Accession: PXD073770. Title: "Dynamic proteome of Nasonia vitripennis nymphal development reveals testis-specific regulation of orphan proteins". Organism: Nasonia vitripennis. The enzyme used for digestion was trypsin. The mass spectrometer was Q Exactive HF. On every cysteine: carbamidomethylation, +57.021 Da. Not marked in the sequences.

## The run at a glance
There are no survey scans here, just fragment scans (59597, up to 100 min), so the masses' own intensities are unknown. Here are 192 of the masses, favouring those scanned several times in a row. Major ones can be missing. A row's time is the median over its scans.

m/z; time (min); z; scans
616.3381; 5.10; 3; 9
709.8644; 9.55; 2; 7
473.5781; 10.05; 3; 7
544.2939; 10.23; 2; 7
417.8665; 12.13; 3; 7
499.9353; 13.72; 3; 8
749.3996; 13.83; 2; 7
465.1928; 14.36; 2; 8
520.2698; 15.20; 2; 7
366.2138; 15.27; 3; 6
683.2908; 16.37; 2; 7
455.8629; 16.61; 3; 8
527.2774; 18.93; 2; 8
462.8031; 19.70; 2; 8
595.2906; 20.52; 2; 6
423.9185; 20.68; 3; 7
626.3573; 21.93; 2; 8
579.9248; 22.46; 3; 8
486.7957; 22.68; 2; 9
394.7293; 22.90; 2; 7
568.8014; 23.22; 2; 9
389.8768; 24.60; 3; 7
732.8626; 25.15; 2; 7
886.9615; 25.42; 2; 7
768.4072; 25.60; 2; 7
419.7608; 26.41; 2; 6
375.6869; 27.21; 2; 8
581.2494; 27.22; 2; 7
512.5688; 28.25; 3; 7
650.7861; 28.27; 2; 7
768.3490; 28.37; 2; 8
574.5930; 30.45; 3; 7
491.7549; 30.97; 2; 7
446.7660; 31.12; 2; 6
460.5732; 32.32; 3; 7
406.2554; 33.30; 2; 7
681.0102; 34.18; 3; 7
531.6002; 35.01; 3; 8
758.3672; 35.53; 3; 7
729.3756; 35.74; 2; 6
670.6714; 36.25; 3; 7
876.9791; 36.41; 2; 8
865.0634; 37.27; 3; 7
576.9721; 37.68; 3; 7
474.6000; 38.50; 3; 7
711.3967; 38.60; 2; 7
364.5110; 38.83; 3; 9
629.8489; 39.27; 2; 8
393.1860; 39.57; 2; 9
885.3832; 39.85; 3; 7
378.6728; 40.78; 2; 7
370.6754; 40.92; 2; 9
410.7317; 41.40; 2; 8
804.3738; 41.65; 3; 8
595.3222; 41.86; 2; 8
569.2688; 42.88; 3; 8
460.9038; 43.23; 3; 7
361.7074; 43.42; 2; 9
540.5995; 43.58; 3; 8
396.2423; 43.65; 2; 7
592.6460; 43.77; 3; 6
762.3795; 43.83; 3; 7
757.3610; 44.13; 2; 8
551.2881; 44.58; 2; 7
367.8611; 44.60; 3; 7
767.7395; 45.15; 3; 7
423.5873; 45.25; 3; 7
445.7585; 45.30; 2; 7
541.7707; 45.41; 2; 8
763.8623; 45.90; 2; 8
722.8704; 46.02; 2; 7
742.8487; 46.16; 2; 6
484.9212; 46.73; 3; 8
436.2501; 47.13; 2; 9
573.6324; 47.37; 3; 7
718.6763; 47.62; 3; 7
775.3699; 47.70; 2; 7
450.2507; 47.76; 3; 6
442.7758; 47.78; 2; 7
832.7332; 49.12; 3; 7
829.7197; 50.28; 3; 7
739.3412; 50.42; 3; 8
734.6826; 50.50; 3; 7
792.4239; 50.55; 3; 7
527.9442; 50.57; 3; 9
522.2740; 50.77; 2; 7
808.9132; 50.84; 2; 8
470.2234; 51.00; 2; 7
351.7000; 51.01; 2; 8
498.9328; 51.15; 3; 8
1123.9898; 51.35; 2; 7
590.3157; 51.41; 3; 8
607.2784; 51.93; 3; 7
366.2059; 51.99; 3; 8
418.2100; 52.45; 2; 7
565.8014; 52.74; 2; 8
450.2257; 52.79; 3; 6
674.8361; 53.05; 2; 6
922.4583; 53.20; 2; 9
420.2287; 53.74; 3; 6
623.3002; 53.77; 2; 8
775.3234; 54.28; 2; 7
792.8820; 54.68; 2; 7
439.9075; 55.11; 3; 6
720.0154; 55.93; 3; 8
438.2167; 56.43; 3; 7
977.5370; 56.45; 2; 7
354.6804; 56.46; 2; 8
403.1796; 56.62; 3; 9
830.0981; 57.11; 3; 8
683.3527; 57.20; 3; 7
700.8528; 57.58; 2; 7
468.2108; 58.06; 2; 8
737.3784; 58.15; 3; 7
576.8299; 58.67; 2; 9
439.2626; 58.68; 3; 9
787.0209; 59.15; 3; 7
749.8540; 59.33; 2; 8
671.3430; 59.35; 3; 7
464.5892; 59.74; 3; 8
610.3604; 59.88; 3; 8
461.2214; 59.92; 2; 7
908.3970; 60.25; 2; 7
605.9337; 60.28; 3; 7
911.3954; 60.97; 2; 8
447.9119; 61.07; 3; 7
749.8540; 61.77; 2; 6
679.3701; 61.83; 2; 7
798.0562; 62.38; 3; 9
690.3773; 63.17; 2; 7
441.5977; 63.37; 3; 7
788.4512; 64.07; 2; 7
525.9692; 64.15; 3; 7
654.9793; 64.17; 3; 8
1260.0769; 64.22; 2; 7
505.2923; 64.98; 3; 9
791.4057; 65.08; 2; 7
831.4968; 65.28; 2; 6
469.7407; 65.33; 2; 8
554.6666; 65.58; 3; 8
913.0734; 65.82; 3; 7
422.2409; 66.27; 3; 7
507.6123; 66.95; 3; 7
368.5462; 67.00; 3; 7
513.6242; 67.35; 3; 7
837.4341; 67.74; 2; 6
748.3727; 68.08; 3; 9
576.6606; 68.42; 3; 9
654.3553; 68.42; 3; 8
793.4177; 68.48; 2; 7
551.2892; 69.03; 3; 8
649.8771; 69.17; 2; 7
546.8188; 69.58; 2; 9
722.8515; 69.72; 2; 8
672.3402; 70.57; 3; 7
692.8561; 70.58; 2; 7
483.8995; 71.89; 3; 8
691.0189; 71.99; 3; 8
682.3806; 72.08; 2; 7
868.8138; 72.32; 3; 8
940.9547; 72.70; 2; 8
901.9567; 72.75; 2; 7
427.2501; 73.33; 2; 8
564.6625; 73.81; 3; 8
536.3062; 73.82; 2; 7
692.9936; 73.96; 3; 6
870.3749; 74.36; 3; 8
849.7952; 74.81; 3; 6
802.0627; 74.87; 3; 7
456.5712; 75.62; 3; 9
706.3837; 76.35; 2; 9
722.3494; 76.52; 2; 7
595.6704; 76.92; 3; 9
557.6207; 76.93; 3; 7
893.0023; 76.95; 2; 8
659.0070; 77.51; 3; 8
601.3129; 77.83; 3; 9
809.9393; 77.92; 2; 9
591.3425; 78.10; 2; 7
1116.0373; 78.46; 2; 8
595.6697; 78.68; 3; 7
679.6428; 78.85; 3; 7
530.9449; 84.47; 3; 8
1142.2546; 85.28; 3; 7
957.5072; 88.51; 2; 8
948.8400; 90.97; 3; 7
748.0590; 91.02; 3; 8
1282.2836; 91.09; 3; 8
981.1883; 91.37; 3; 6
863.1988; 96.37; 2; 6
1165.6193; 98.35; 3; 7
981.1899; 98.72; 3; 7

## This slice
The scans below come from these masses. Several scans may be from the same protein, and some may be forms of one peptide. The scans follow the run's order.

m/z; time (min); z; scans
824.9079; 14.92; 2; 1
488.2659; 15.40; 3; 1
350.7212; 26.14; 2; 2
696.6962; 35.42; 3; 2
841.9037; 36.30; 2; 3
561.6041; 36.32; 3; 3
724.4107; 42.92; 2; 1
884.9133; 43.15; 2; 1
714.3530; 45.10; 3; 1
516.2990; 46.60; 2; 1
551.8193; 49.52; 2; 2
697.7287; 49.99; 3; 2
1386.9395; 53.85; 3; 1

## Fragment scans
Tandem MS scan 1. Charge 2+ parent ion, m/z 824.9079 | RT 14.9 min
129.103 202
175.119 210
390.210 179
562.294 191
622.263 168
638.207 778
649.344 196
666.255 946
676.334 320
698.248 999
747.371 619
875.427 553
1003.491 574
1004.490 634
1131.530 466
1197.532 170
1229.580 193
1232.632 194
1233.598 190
Candidate peptides:
  ISTNTQQQANTANTR as its M+1 isotope, very strong, 98%
From: HDAg domain-containing protein (A0A7M7G373)
What each peak is: 175.119 -> y_1 +R | 390.210 -> y_3 +NT | 562.294 -> y_5 +TA | 676.334 -> y_6 +N | 747.371 -> y_7 +A | 875.427 -> y_8 +Q | 1003.491 -> y_9 +Q | 1131.530 -> y_10 +Q | 1004.490 -> y_9 iso1

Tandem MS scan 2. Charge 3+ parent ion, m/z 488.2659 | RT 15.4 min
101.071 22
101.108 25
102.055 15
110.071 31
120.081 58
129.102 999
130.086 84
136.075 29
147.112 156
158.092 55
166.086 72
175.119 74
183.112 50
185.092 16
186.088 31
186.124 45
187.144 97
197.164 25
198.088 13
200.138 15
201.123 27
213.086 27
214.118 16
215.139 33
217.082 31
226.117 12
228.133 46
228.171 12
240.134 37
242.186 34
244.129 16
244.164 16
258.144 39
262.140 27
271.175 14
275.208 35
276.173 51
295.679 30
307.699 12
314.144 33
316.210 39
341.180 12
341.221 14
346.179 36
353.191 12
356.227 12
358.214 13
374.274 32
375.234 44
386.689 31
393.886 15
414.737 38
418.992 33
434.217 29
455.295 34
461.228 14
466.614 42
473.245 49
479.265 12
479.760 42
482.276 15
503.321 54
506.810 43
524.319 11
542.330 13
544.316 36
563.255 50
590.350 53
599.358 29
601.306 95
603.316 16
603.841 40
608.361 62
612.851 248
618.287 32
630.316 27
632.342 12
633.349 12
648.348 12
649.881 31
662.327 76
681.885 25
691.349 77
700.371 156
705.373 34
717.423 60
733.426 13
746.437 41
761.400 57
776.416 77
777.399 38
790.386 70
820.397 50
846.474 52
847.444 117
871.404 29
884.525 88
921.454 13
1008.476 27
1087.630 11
Candidate peptides:
  KINVSTDDSEVKK, strong, 90%
From: Pre-mRNA processing factor 4 (PRP4)-like domain-containing protein (100113818, A0A7M7LJN5)
What each peak is: 147.112 -> y_1 +K | 275.208 -> y_2 +K | 374.274 -> y_3 +V | 503.321 -> y_4 +E | 590.350 -> y_5 +S | 295.679 -> y_5(2+) | 705.373 -> y_6 +D | 353.191 -> y_6(2+) | 820.397 -> y_7 +D | 921.454 -> y_8 +T | 461.228 -> y_8(2+) | 1008.476 -> y_9 +S | 242.186 -> b_2 +KI | 356.227 -> b_3 +N | 455.295 -> b_4 +V | 542.330 -> b_5 +S | 129.102 -> y_1-H2O | 130.086 -> y_1-NH3 | 524.319 -> b_5-H2O | 101.108 -> a_1 | 102.055 -> E immonium

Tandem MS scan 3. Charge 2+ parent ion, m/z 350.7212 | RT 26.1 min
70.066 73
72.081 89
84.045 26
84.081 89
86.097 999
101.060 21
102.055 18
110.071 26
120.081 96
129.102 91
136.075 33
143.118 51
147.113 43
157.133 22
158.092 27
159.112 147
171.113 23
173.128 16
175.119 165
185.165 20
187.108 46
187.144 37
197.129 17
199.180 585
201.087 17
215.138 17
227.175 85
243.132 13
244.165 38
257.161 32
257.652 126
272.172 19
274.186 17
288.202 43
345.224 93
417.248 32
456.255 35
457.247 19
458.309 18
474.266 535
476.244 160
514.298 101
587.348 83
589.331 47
Candidate peptides:
  LLGAAQK, very strong, 99%
From: G-protein coupled receptors family 1 profile domain-containing protein (A0A7M7Q0M8)
What each peak is: 147.113 -> y_1 +K | 417.248 -> y_4 +AAQ | 474.266 -> y_5 +G | 587.348 -> y_6 +L | 227.175 -> b_2 +LL | 129.102 -> y_1-H2O | 257.161 -> y_2-H2O | 199.180 -> a_2 | 143.118 -> int LG-CO | 171.113 -> int LG | 84.045 -> Q-NH3 immonium | 84.081 -> K-NH3 immonium | 86.097 -> L/I immonium

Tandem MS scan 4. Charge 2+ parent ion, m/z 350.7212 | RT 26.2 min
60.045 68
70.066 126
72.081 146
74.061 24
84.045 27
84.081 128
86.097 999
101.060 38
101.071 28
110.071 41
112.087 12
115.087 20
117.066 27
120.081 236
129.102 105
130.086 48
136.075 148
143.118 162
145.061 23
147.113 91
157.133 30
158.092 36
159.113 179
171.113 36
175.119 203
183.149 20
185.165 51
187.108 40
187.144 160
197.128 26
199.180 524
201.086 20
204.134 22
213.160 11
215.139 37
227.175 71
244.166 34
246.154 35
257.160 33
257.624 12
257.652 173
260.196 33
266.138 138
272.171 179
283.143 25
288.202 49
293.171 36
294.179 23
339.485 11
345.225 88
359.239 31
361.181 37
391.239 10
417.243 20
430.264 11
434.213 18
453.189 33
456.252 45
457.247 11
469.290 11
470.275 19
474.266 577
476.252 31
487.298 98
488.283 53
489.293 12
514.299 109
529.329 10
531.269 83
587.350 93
Same precursor as scan 3 and at about the same time. Recurring here: scan 3's b_2, y_1, y_4, y_5 and y_6.
Candidate peptides:
  LLGAAQK, strong, 90%
From: G-protein coupled receptors family 1 profile domain-containing protein (A0A7M7Q0M8)
What each peak is: 147.113 -> y_1 +K | 417.243 -> y_4 +AAQ | 474.266 -> y_5 +G | 587.350 -> y_6 +L | 294.179 -> y_6(2+) | 227.175 -> b_2 +LL | 129.102 -> y_1-H2O | 130.086 -> y_1-NH3 | 257.160 -> y_2-H2O | 199.180 -> a_2 | 143.118 -> int LG-CO | 171.113 -> int LG | 84.045 -> Q-NH3 immonium | 84.081 -> K-NH3 immonium | 86.097 -> L/I immonium | 101.071 -> Q immonium

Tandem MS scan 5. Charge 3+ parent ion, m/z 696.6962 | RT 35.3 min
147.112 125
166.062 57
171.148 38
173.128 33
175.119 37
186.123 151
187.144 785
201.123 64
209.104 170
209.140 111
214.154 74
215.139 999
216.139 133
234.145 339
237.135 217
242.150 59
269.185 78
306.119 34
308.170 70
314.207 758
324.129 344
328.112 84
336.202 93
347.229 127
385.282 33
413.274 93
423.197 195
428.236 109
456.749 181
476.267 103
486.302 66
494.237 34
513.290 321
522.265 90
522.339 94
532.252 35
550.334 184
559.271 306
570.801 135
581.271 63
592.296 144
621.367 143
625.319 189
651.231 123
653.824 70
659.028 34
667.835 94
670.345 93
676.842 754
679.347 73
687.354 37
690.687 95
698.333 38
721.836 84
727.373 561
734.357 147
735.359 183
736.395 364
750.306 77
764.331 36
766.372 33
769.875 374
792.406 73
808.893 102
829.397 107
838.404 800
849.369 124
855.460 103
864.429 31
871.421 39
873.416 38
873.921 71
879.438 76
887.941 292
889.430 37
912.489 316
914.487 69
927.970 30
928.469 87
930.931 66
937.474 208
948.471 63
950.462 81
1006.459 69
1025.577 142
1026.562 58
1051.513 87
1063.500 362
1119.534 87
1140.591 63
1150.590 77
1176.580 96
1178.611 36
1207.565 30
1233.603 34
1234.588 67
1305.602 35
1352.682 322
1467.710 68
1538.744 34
Candidate peptides:
  TLVVHADPDDLGKGGHELSK, very strong, 99%
From: Superoxide dismutase [Cu-Zn] (100116946, A0A7M7GD77)
What each peak is: 147.112 -> y_1 +K | 234.145 -> y_2 +S | 347.229 -> y_3 +L | 476.267 -> y_4 +E | 670.345 -> y_6 +GH | 727.373 -> y_7 +G | 855.460 -> y_8 +K | 428.236 -> y_8(2+) | 912.489 -> y_9 +G | 456.749 -> y_9(2+) | 1025.577 -> y_10 +L | 513.290 -> y_10(2+) | 1140.591 -> y_11 +D | 570.801 -> y_11(2+) | 1352.682 -> y_13 +PD | 676.842 -> y_13(2+) | 1467.710 -> y_14 +D | 734.357 -> y_14(2+) | 1538.744 -> y_15 +A | 769.875 -> y_15(2+) | 838.404 -> y_16(2+) +H | 887.941 -> y_17(2+) +V | 592.296 -> y_17(3+) | 937.474 -> y_18(2+) +V | 625.319 -> y_18(3+) | 215.139 -> b_2 +TL | 314.207 -> b_3 +V | 413.274 -> b_4 +V | 550.334 -> b_5 +H | 621.367 -> b_6 +A | 736.395 -> b_7 +D | 948.471 -> b_9 +PD | 1063.500 -> b_10 +D | 532.252 -> b_10(2+) | 1176.580 -> b_11 +L | 1233.603 -> b_12 +G | 871.421 -> b_17(2+) | 927.970 -> b_18(2+) +L | 667.835 -> y_13-H2O(2+) | 829.397 -> y_16-H2O(2+) | 879.438 -> y_17-NH3(2+) | 928.469 -> y_18-H2O(2+) | 187.144 -> a_2 | 385.282 -> a_4 | 522.339 -> a_5 | 690.687 -> precursor-H2O(3+) | 173.128 -> int LS-CO | 186.123 -> int GK | 201.123 -> int LS | 209.104 -> int HA | 209.140 -> int VH-CO | 237.135 -> int VH | 308.170 -> int VHA | 324.129 -> int HAD | 328.112 -> int DPD | 336.202 -> int VVH | 423.197 -> int VHAD

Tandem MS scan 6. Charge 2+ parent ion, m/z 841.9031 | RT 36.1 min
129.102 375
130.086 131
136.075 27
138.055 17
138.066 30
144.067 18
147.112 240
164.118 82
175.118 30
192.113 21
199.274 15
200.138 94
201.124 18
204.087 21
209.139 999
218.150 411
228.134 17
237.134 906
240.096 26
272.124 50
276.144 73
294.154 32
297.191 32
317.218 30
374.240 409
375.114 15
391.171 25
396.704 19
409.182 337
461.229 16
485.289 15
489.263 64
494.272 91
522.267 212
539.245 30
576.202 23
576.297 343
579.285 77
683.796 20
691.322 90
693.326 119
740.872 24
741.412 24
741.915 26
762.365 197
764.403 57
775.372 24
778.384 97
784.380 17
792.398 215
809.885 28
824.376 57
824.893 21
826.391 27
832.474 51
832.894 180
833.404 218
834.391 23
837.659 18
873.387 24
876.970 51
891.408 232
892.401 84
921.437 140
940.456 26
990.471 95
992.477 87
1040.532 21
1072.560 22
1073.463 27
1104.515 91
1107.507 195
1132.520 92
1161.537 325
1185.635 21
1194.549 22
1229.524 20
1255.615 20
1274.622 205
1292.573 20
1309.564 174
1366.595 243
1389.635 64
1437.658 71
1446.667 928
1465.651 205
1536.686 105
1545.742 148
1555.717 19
Candidate peptides:
  HVGDLGNVEADSDGVAK, very strong, 99%
From: Superoxide dismutase [Cu-Zn] (100116946, A0A7M7GD77)
What each peak is: 147.112 -> y_1 +K | 218.150 -> y_2 +A | 317.218 -> y_3 +V | 374.240 -> y_4 +G | 489.263 -> y_5 +D | 576.297 -> y_6 +S | 691.322 -> y_7 +D | 762.365 -> y_8 +A | 891.408 -> y_9 +E | 990.471 -> y_10 +V | 1104.515 -> y_11 +N | 1161.537 -> y_12 +G | 1274.622 -> y_13 +L | 1389.635 -> y_14 +D | 1446.667 -> y_15 +G | 1545.742 -> y_16 +V | 237.134 -> b_2 +HV | 294.154 -> b_3 +G | 409.182 -> b_4 +D | 522.267 -> b_5 +L | 579.285 -> b_6 +G | 693.326 -> b_7 +N | 792.398 -> b_8 +V | 396.704 -> b_8(2+) | 921.437 -> b_9 +E | 461.229 -> b_9(2+) | 992.477 -> b_10 +A | 1107.507 -> b_11 +D | 1194.549 -> b_12 +S | 1309.564 -> b_13 +D | 1366.595 -> b_14 +G | 683.796 -> b_14(2+) | 1465.651 -> b_15 +V | 1536.686 -> b_16 +A | 129.102 -> y_1-H2O | 130.086 -> y_1-NH3 | 200.138 -> y_2-H2O | 201.124 -> y_2-NH3 | 873.387 -> y_9-H2O | 276.144 -> b_3-H2O | 391.171 -> b_4-H2O | 775.372 -> b_8-NH3 | 209.139 -> a_2 | 494.272 -> a_5 | 764.403 -> a_8 | 1437.658 -> a_15 | 832.894 -> precursor-H2O(2+) | 228.134 -> int GVA | 272.124 -> int VGD | 375.114 -> int DSDG

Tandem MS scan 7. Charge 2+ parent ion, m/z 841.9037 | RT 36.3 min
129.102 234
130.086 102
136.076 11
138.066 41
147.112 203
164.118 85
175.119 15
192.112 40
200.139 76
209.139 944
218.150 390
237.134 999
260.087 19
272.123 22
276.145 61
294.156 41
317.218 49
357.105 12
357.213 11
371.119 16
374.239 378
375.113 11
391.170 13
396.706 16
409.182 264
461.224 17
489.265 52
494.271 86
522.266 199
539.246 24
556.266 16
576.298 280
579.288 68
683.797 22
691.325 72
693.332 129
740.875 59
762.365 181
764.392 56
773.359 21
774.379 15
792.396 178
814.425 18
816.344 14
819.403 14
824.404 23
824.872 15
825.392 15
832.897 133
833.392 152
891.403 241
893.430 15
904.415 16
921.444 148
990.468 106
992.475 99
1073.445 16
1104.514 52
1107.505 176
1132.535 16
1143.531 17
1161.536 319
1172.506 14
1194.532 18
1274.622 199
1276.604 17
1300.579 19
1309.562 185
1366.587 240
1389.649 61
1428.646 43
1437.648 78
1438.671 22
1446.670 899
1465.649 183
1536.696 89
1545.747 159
The same precursor as scan 6 and at about the same time. Recurring here: scan 6's y_9, y_10, y_11, y_12, y_13, y_14, y_15 and y_16.
Candidate peptides:
  HVGDLGNVEADSDGVAK, very strong, 99%
From: Superoxide dismutase [Cu-Zn] (100116946, A0A7M7GD77)
What each peak is: 147.112 -> y_1 +K | 218.150 -> y_2 +A | 317.218 -> y_3 +V | 374.239 -> y_4 +G | 489.265 -> y_5 +D | 576.298 -> y_6 +S | 691.325 -> y_7 +D | 762.365 -> y_8 +A | 891.403 -> y_9 +E | 990.468 -> y_10 +V | 1104.514 -> y_11 +N | 1161.536 -> y_12 +G | 1274.622 -> y_13 +L | 1389.649 -> y_14 +D | 1446.670 -> y_15 +G | 1545.747 -> y_16 +V | 237.134 -> b_2 +HV | 294.156 -> b_3 +G | 409.182 -> b_4 +D | 522.266 -> b_5 +L | 579.288 -> b_6 +G | 693.332 -> b_7 +N | 792.396 -> b_8 +V | 396.706 -> b_8(2+) | 921.444 -> b_9 +E | 461.224 -> b_9(2+) | 992.475 -> b_10 +A | 1107.505 -> b_11 +D | 1194.532 -> b_12 +S | 1309.562 -> b_13 +D | 1366.587 -> b_14 +G | 683.797 -> b_14(2+) | 1465.649 -> b_15 +V | 1536.696 -> b_16 +A | 129.102 -> y_1-H2O | 130.086 -> y_1-NH3 | 200.139 -> y_2-H2O | 357.213 -> y_4-NH3 | 1143.531 -> y_12-H2O | 1428.646 -> y_15-H2O | 276.145 -> b_3-H2O | 391.170 -> b_4-H2O | 904.415 -> b_9-NH3 | 209.139 -> a_2 | 494.271 -> a_5 | 832.897 -> precursor-H2O(2+) | 833.392 -> precursor-NH3(2+) | 260.087 -> int SDG | 272.123 -> int VGD | 375.113 -> int DSDG

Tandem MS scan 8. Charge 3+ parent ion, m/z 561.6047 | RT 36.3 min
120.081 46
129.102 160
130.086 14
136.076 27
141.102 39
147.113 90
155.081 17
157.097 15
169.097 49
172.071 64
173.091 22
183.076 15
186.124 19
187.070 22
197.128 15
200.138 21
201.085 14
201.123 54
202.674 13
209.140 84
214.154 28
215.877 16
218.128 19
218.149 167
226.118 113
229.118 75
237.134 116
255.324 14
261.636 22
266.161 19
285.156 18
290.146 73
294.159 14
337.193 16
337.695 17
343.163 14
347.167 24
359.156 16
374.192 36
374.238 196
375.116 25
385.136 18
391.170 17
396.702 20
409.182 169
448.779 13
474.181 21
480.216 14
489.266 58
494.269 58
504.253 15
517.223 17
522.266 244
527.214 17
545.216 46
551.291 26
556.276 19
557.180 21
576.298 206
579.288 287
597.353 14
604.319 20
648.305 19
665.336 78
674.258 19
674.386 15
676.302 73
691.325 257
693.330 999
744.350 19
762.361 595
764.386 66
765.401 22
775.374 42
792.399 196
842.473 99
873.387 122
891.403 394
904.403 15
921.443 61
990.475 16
The same neutral mass as scan 7, in a different charge state and at about the same time. Shared peaks include scan 7's y_2, y_4, y_5, y_6, y_7, y_8, y_9 and y_10.
Candidate peptides:
  HVGDLGNVEADSDGVAK, very strong, 99%
From: Superoxide dismutase [Cu-Zn] (100116946, A0A7M7GD77)
What each peak is: 147.113 -> y_1 +K | 218.149 -> y_2 +A | 374.238 -> y_4 +GV | 489.266 -> y_5 +D | 576.298 -> y_6 +S | 691.325 -> y_7 +D | 762.361 -> y_8 +A | 891.403 -> y_9 +E | 990.475 -> y_10 +V | 237.134 -> b_2 +HV | 294.159 -> b_3 +G | 409.182 -> b_4 +D | 522.266 -> b_5 +L | 261.636 -> b_5(2+) | 579.288 -> b_6 +G | 290.146 -> b_6(2+) | 693.330 -> b_7 +N | 347.167 -> b_7(2+) | 792.399 -> b_8 +V | 396.702 -> b_8(2+) | 921.443 -> b_9 +E | 129.102 -> y_1-H2O | 130.086 -> y_1-NH3 | 200.138 -> y_2-H2O | 201.123 -> y_2-NH3 | 744.350 -> y_8-H2O | 873.387 -> y_9-H2O | 391.170 -> b_4-H2O | 504.253 -> b_5-H2O | 676.302 -> b_7-NH3 | 775.374 -> b_8-NH3 | 209.140 -> a_2 | 266.161 -> a_3 | 494.269 -> a_5 | 551.291 -> a_6 | 665.336 -> a_7 | 157.097 -> int VG | 172.071 -> int GN | 173.091 -> int EA-CO | 183.076 -> int EA-H2O | 187.070 -> int AD | 201.085 -> int EA | 229.118 -> int DL | 285.156 -> int LGN | 343.163 -> int NVE | 359.156 -> int SDGV | 375.116 -> int DSDG

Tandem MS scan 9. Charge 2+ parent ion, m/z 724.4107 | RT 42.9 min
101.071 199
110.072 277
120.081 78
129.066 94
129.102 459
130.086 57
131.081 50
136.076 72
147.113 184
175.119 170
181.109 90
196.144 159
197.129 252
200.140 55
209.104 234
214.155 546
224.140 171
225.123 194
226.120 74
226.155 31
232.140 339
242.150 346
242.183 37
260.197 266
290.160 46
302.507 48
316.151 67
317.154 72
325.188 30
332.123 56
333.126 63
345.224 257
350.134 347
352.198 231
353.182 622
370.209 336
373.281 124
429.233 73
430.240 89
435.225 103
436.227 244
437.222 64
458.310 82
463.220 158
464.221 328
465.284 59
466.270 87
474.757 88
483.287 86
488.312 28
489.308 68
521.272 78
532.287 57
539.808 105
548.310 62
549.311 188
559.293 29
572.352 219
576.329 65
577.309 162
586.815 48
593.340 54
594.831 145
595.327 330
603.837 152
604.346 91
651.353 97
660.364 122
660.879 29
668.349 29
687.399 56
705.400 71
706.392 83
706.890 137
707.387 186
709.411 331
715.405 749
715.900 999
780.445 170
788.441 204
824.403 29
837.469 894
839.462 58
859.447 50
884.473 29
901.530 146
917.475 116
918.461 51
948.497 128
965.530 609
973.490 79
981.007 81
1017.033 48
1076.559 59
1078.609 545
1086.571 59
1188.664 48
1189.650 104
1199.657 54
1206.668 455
Candidate peptides:
  QIQLQGAHNIIGR, very strong, 99%
From: Superoxide dismutase [Cu-Zn] (100116946, A0A7M7GD77)
What each peak is: 175.119 -> y_1 +R | 232.140 -> y_2 +G | 345.224 -> y_3 +I | 458.310 -> y_4 +I | 572.352 -> y_5 +N | 709.411 -> y_6 +H | 780.445 -> y_7 +A | 837.469 -> y_8 +G | 965.530 -> y_9 +Q | 1078.609 -> y_10 +L | 539.808 -> y_10(2+) | 1206.668 -> y_11 +Q | 603.837 -> y_11(2+) | 242.150 -> b_2 +QI | 370.209 -> b_3 +Q | 483.287 -> b_4 +L | 948.497 -> y_9-NH3 | 474.757 -> y_9-NH3(2+) | 1189.650 -> y_11-NH3 | 595.327 -> y_11-NH3(2+) | 224.140 -> b_2-H2O | 225.123 -> b_2-NH3 | 352.198 -> b_3-H2O | 353.182 -> b_3-NH3 | 465.284 -> b_4-H2O | 466.270 -> b_4-NH3 | 593.340 -> b_5-H2O | 651.353 -> b_6-NH3 | 859.447 -> b_8-NH3 | 973.490 -> b_9-NH3 | 1086.571 -> b_10-NH3 | 1199.657 -> b_11-NH3 | 101.071 -> a_1 | 214.155 -> a_2 | 715.405 -> precursor-H2O(2+) | 715.900 -> precursor-NH3(2+) | 129.066 -> int GA | 181.109 -> int AH-CO | 209.104 -> int AH | 436.227 -> int AHNI | 110.072 -> H immonium

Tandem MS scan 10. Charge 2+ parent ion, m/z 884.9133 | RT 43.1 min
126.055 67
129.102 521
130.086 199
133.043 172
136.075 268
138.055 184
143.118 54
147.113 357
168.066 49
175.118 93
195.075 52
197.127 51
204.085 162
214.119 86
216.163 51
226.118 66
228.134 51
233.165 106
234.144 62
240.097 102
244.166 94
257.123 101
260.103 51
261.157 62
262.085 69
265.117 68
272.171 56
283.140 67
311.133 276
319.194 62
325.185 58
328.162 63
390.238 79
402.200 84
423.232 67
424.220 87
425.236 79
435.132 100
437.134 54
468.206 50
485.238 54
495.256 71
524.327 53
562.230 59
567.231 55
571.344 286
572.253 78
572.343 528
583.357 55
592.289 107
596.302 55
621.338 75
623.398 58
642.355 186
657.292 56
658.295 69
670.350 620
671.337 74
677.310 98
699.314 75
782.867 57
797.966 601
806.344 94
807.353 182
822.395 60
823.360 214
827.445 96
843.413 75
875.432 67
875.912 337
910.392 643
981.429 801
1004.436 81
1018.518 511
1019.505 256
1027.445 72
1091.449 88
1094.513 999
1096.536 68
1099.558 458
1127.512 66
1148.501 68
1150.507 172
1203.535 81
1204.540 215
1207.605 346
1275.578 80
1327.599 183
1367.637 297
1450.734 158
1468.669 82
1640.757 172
Candidate peptides:
  VSNTCILASCASDGSVK, very strong, 99%
From: Pre-mRNA processing factor 4 (PRP4)-like domain-containing protein (100113818, A0A7M7LJN5)
What each peak is: 147.113 -> y_1 +K | 390.238 -> y_4 +GSV | 592.289 -> y_6 +SD | 823.360 -> y_8 +CA | 910.392 -> y_9 +S | 981.429 -> y_10 +A | 1094.513 -> y_11 +L | 1207.605 -> y_12 +I | 1367.637 -> y_13 +C | 1468.669 -> y_14 +T | 402.200 -> b_4 | 562.230 -> b_5 +C | 129.102 -> y_1-H2O | 130.086 -> y_1-NH3 | 806.344 -> y_8-NH3 | 782.867 -> y_15-H2O(2+) | 283.140 -> b_3-H2O | 657.292 -> b_6-H2O | 658.295 -> b_6-NH3 | 875.912 -> precursor-H2O(2+) | 133.043 -> C(cam) immonium

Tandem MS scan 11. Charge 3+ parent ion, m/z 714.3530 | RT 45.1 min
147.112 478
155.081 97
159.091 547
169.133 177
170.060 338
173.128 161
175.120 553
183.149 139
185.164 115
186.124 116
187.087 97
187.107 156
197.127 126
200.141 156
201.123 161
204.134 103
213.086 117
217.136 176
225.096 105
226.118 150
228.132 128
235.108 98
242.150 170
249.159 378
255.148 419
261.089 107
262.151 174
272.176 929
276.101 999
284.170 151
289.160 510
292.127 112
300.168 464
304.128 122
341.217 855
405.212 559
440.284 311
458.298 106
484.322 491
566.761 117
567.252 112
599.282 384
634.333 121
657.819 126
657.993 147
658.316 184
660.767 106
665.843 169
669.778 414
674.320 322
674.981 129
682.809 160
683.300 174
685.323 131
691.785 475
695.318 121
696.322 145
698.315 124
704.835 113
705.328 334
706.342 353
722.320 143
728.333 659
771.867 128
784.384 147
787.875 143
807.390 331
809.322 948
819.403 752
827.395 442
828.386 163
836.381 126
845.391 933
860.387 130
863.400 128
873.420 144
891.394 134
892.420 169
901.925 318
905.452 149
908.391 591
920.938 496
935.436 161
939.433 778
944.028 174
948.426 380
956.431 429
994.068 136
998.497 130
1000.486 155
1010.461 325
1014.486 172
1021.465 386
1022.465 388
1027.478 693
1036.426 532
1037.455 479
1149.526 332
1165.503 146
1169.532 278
Candidate peptides:
  LWGGGKGENTLAEVEGHTER as its M+1 isotope, very strong, 99%
From: Pre-mRNA processing factor 4 (PRP4)-like domain-containing protein (100113818, A0A7M7LJN5)
What each peak is: 175.120 -> y_1 +R | 405.212 -> y_3 +TE | 599.282 -> y_5 +GH | 728.333 -> y_6 +E | 827.395 -> y_7 +V | 956.431 -> y_8 +E | 1027.478 -> y_9 +A | 892.420 -> y_17(2+) | 920.938 -> y_18(2+) +G | 300.168 -> b_2 +LW | 1000.486 -> b_10 | 939.433 -> y_8-NH3 | 1010.461 -> y_9-NH3 | 272.176 -> a_2 | 159.091 -> W immonium

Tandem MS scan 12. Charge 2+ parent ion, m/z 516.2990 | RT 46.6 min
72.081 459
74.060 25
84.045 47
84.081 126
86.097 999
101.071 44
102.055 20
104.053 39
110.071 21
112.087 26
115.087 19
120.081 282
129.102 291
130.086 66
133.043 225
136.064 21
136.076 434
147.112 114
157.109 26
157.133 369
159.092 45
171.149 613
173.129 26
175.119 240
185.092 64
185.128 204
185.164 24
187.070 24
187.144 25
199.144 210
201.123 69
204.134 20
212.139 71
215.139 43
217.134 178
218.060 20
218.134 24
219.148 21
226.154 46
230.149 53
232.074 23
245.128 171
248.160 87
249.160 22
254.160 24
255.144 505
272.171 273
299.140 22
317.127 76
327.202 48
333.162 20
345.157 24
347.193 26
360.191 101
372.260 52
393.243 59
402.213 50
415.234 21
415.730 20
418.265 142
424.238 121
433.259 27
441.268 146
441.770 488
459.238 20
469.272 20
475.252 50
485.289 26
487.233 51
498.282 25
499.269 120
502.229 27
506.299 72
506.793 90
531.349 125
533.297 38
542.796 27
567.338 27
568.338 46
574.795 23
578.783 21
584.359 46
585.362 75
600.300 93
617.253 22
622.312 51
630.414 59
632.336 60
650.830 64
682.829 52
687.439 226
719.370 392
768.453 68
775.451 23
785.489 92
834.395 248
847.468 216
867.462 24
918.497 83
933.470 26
Candidate peptides:
  LACGVIGITK, very strong, 99%
From: Superoxide dismutase [Cu-Zn] (100116946, A0A7M7GD77)
What each peak is: 147.112 -> y_1 +K | 248.160 -> y_2 +T | 418.265 -> y_4 +GI | 531.349 -> y_5 +I | 630.414 -> y_6 +V | 687.439 -> y_7 +G | 847.468 -> y_8 +C | 424.238 -> y_8(2+) | 918.497 -> y_9 +A | 185.128 -> b_2 +LA | 345.157 -> b_3 +C | 129.102 -> y_1-H2O | 130.086 -> y_1-NH3 | 230.149 -> y_2-H2O | 415.234 -> y_8-H2O(2+) | 157.133 -> a_2 | 317.127 -> int CGV | 327.202 -> int GVIG | 72.081 -> V immonium | 74.060 -> T immonium | 84.081 -> K-NH3 immonium | 86.097 -> L/I immonium | 133.043 -> C(cam) immonium
Probable co-eluting peptide: VVDPFQEAK (2+), giving 199.144 -> b_2 | 347.193 -> y_3 | 475.252 -> y_4 | 719.370 -> y_6 | 834.395 -> y_7 | 933.470 -> y_8

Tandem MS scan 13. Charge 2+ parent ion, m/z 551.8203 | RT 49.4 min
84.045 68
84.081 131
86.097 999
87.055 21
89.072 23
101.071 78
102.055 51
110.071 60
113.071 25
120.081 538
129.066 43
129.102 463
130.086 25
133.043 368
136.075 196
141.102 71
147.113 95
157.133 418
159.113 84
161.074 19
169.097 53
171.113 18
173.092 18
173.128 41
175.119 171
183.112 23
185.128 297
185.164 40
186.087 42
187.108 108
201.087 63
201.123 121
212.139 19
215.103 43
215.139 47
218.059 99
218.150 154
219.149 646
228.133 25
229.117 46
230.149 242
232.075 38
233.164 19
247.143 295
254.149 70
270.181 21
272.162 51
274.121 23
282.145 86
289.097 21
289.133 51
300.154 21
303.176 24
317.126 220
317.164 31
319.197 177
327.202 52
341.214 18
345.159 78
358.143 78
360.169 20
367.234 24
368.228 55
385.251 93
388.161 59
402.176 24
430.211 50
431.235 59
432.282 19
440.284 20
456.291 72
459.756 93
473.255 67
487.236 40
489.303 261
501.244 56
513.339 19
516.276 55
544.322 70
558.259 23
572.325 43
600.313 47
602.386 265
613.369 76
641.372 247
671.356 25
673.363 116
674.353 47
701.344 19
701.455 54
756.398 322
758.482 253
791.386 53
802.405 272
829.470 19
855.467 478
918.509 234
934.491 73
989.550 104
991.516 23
Compared with scan 12, the neutral mass is about 71.04 Da heavier. The peaks in common include scan 12's b_2 and b_3. Moved by the same mass: that scan's y_1 to 218.150 (y_2 here), y_2 to 319.197 (y_3 here), y_4 to 489.303 (y_5 here), y_5 to 602.386 (y_6 here), y_6 to 701.455 (y_7 here).
Candidate peptides:
  LACGVIGITKA, very strong, 99%
From: Superoxide dismutase [Cu-Zn] (100116946, A0A7M7GD77)
What each peak is: 218.150 -> y_2 +KA | 319.197 -> y_3 +T | 432.282 -> y_4 +I | 489.303 -> y_5 +G | 602.386 -> y_6 +I | 701.455 -> y_7 +V | 758.482 -> y_8 +G | 918.509 -> y_9 +C | 459.756 -> y_9(2+) | 989.550 -> y_10 +A | 185.128 -> b_2 +LA | 345.159 -> b_3 +C | 402.176 -> b_4 +G | 501.244 -> b_5 +V | 671.356 -> b_7 +IG | 201.123 -> y_2-NH3 | 157.133 -> a_2 | 317.164 -> a_3 | 473.255 -> a_5 | 254.149 -> int GIT-H2O | 270.181 -> int GVI | 272.162 -> int GIT | 289.097 -> int ACG | 317.126 -> int CGV | 327.202 -> int GVIG | 430.211 -> int CGVI | 84.081 -> K-NH3 immonium | 86.097 -> L/I immonium | 133.043 -> C(cam) immonium

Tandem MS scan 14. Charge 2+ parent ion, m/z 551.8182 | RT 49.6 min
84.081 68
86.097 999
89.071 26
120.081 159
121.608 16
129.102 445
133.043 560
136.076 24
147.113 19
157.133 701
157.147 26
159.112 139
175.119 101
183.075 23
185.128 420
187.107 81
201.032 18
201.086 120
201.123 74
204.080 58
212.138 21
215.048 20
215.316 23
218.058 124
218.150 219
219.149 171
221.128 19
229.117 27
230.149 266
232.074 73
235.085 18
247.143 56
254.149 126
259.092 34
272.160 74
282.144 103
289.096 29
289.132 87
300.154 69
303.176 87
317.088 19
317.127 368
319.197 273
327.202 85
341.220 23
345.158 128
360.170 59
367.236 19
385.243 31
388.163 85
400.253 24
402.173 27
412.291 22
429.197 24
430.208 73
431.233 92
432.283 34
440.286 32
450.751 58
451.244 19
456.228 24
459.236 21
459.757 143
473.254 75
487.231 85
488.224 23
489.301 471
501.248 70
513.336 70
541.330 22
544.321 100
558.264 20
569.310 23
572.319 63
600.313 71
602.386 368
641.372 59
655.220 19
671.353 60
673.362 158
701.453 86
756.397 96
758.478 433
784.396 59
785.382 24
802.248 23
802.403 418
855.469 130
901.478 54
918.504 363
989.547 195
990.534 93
The same precursor as scan 13 and at about the same time. The peaks in common include scan 13's y_4, y_5, y_6, y_7, y_8, y_9, y_9(2+) and y_10.
Candidate peptides:
  LACGVIGITKA, very strong, 99%
From: Superoxide dismutase [Cu-Zn] (100116946, A0A7M7GD77)
What each peak is: 218.150 -> y_2 +KA | 319.197 -> y_3 +T | 432.283 -> y_4 +I | 489.301 -> y_5 +G | 602.386 -> y_6 +I | 701.453 -> y_7 +V | 758.478 -> y_8 +G | 918.504 -> y_9 +C | 459.757 -> y_9(2+) | 989.547 -> y_10 +A | 185.128 -> b_2 +LA | 345.158 -> b_3 +C | 501.248 -> b_5 +GV | 671.353 -> b_7 +IG | 201.123 -> y_2-NH3 | 901.478 -> y_9-NH3 | 450.751 -> y_9-H2O(2+) | 451.244 -> y_9-NH3(2+) | 157.133 -> a_2 | 473.254 -> a_5 | 204.080 -> int AC-CO | 212.138 -> int TK-H2O | 218.058 -> int CG | 230.149 -> int TK | 232.074 -> int AC | 254.149 -> int GIT-H2O | 272.160 -> int GIT | 289.096 -> int ACG | 317.127 -> int CGV | 327.202 -> int GVIG | 385.243 -> int IGIT | 388.163 -> int ACGV | 400.253 -> int GITK | 430.208 -> int CGVI | 84.081 -> K-NH3 immonium | 86.097 -> L/I immonium | 133.043 -> C(cam) immonium

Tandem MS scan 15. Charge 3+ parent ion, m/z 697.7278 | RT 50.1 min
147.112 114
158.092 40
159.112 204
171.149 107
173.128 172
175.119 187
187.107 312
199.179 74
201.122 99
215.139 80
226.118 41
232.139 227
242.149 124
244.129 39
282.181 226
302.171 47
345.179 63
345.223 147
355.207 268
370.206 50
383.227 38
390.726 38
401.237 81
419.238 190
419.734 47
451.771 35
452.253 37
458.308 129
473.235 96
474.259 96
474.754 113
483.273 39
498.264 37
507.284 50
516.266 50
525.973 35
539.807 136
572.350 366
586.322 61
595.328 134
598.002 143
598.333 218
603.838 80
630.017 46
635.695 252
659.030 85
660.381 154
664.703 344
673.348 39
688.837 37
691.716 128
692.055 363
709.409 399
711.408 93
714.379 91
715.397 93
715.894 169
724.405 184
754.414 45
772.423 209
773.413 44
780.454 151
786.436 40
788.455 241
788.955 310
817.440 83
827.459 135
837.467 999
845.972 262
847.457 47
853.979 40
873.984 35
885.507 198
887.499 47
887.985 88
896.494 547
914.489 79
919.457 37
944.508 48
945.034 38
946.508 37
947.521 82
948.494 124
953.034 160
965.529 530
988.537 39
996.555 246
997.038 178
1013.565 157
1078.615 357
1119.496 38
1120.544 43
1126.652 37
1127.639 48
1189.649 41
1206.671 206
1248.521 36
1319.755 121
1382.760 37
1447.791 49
Compared with scan 9, the neutral mass is about 643.35 Da heavier. Recurring here: that scan's y_6, y_7, y_8, y_9, y_10, y_10(2+), y_11 and y_11(2+). Shifted by that mass: that scan's b_2 to 885.507 (b_8 here), b_3 to 1013.565 (b_9 here), b_4 to 1126.652 (b_10 here).
Candidate peptides:
  VSITDKQIQLQGAHNIIGR, very strong, 99%
From: Superoxide dismutase [Cu-Zn] (100116946, A0A7M7GD77)
What each peak is: 175.119 -> y_1 +R | 232.139 -> y_2 +G | 345.223 -> y_3 +I | 458.308 -> y_4 +I | 572.350 -> y_5 +N | 709.409 -> y_6 +H | 355.207 -> y_6(2+) | 780.454 -> y_7 +A | 390.726 -> y_7(2+) | 837.467 -> y_8 +G | 419.238 -> y_8(2+) | 965.529 -> y_9 +Q | 483.273 -> y_9(2+) | 1078.615 -> y_10 +L | 539.807 -> y_10(2+) | 1206.671 -> y_11 +Q | 603.838 -> y_11(2+) | 1319.755 -> y_12 +I | 660.381 -> y_12(2+) | 1447.791 -> y_13 +Q | 724.405 -> y_13(2+) | 788.455 -> y_14(2+) +K | 845.972 -> y_15(2+) +D | 896.494 -> y_16(2+) +T | 598.002 -> y_16(3+) | 953.034 -> y_17(2+) +I | 635.695 -> y_17(3+) | 996.555 -> y_18(2+) +S | 664.703 -> y_18(3+) | 187.107 -> b_2 +VS | 401.237 -> b_4 +IT | 516.266 -> b_5 +D | 772.423 -> b_7 +KQ | 885.507 -> b_8 +I | 1013.565 -> b_9 +Q | 507.284 -> b_9(2+) | 1126.652 -> b_10 +L | 1382.760 -> b_13 +QGA | 817.440 -> b_15(2+) +HN | 873.984 -> b_16(2+) +I | 158.092 -> y_1-NH3 | 948.494 -> y_9-NH3 | 474.754 -> y_9-NH3(2+) | 1189.649 -> y_11-NH3 | 595.328 -> y_11-NH3(2+) | 715.894 -> y_13-NH3(2+) | 887.499 -> y_16-H2O(2+) | 887.985 -> y_16-NH3(2+) | 944.508 -> y_17-NH3(2+) | 282.181 -> b_3-H2O | 383.227 -> b_4-H2O | 754.414 -> b_7-H2O | 159.112 -> a_2 | 691.716 -> precursor-H2O(3+) | 692.055 -> precursor-NH3(3+) | 173.128 -> int SI-CO | 201.122 -> int SI | 215.139 -> int IT | 242.149 -> int QI | 244.129 -> int DK | 302.171 -> int SIT | 345.179 -> int TDK | 370.206 -> int QIQ | 473.235 -> int TDKQ | 598.333 -> y_16(3+) iso1 | 788.955 -> y_14(2+) iso1

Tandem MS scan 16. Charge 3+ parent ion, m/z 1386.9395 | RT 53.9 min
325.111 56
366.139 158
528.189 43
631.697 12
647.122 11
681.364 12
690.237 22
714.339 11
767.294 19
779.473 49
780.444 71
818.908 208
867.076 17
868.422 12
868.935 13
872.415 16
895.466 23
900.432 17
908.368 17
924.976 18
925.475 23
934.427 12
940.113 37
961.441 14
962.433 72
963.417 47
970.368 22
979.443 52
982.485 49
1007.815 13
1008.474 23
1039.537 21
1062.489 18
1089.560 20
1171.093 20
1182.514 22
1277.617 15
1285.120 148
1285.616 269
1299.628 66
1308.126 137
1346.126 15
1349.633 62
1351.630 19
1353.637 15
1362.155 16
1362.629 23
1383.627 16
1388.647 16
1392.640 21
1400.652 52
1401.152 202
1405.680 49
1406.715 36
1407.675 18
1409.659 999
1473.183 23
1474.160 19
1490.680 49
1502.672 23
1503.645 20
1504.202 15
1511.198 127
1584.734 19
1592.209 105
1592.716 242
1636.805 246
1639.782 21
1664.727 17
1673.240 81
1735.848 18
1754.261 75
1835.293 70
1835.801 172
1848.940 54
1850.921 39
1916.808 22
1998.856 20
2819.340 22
Candidate peptides: no confident match

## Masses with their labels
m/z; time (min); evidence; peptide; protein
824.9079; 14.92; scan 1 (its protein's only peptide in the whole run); ISTNTQQQANTANTR as its M+1 isotope; HDAg domain-containing protein (A0A7M7G373) (rests on one peptide)
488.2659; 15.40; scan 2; KINVSTDDSEVKK; Pre-mRNA processing factor 4 (PRP4)-like domain-containing protein (A0A7M7LJN5)
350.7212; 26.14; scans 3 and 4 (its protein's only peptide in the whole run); LLGAAQK; G-protein coupled receptors family 1 profile domain-containing protein (A0A7M7Q0M8) (rests on one peptide)
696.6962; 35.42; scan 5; TLVVHADPDDLGKGGHELSK; Superoxide dismutase [Cu-Zn] (A0A7M7GD77)
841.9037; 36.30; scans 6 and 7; HVGDLGNVEADSDGVAK; Superoxide dismutase [Cu-Zn] (A0A7M7GD77)
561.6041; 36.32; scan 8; HVGDLGNVEADSDGVAK; Superoxide dismutase [Cu-Zn] (A0A7M7GD77)
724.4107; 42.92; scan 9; QIQLQGAHNIIGR; Superoxide dismutase [Cu-Zn] (A0A7M7GD77)
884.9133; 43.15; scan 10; VSNTCILASCASDGSVK; Pre-mRNA processing factor 4 (PRP4)-like domain-containing protein (A0A7M7LJN5)
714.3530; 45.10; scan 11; LWGGGKGENTLAEVEGHTER as its M+1 isotope; Pre-mRNA processing factor 4 (PRP4)-like domain-containing protein (A0A7M7LJN5)
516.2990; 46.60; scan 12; LACGVIGITK; Superoxide dismutase [Cu-Zn] (A0A7M7GD77)
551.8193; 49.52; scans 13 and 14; LACGVIGITKA; Superoxide dismutase [Cu-Zn] (A0A7M7GD77)
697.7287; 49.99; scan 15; VSITDKQIQLQGAHNIIGR; Superoxide dismutase [Cu-Zn] (A0A7M7GD77)
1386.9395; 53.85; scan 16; unlabelled; -

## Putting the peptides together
- Scans 2, 10 and 11: 3 peptides of Pre-mRNA processing factor 4 (PRP4)-like domain-containing protein (100113818, A0A7M7LJN5). These scans cover residues 84-96 and 281-317 of its 515 residues.
- Scans 5, 6, 7, 8, 9, 12, 13, 14 and 15: 6 peptides of Superoxide dismutase [Cu-Zn] (100116946, A0A7M7GD77). These scans cover residues 76-131 and 140-150 of its 150 residues.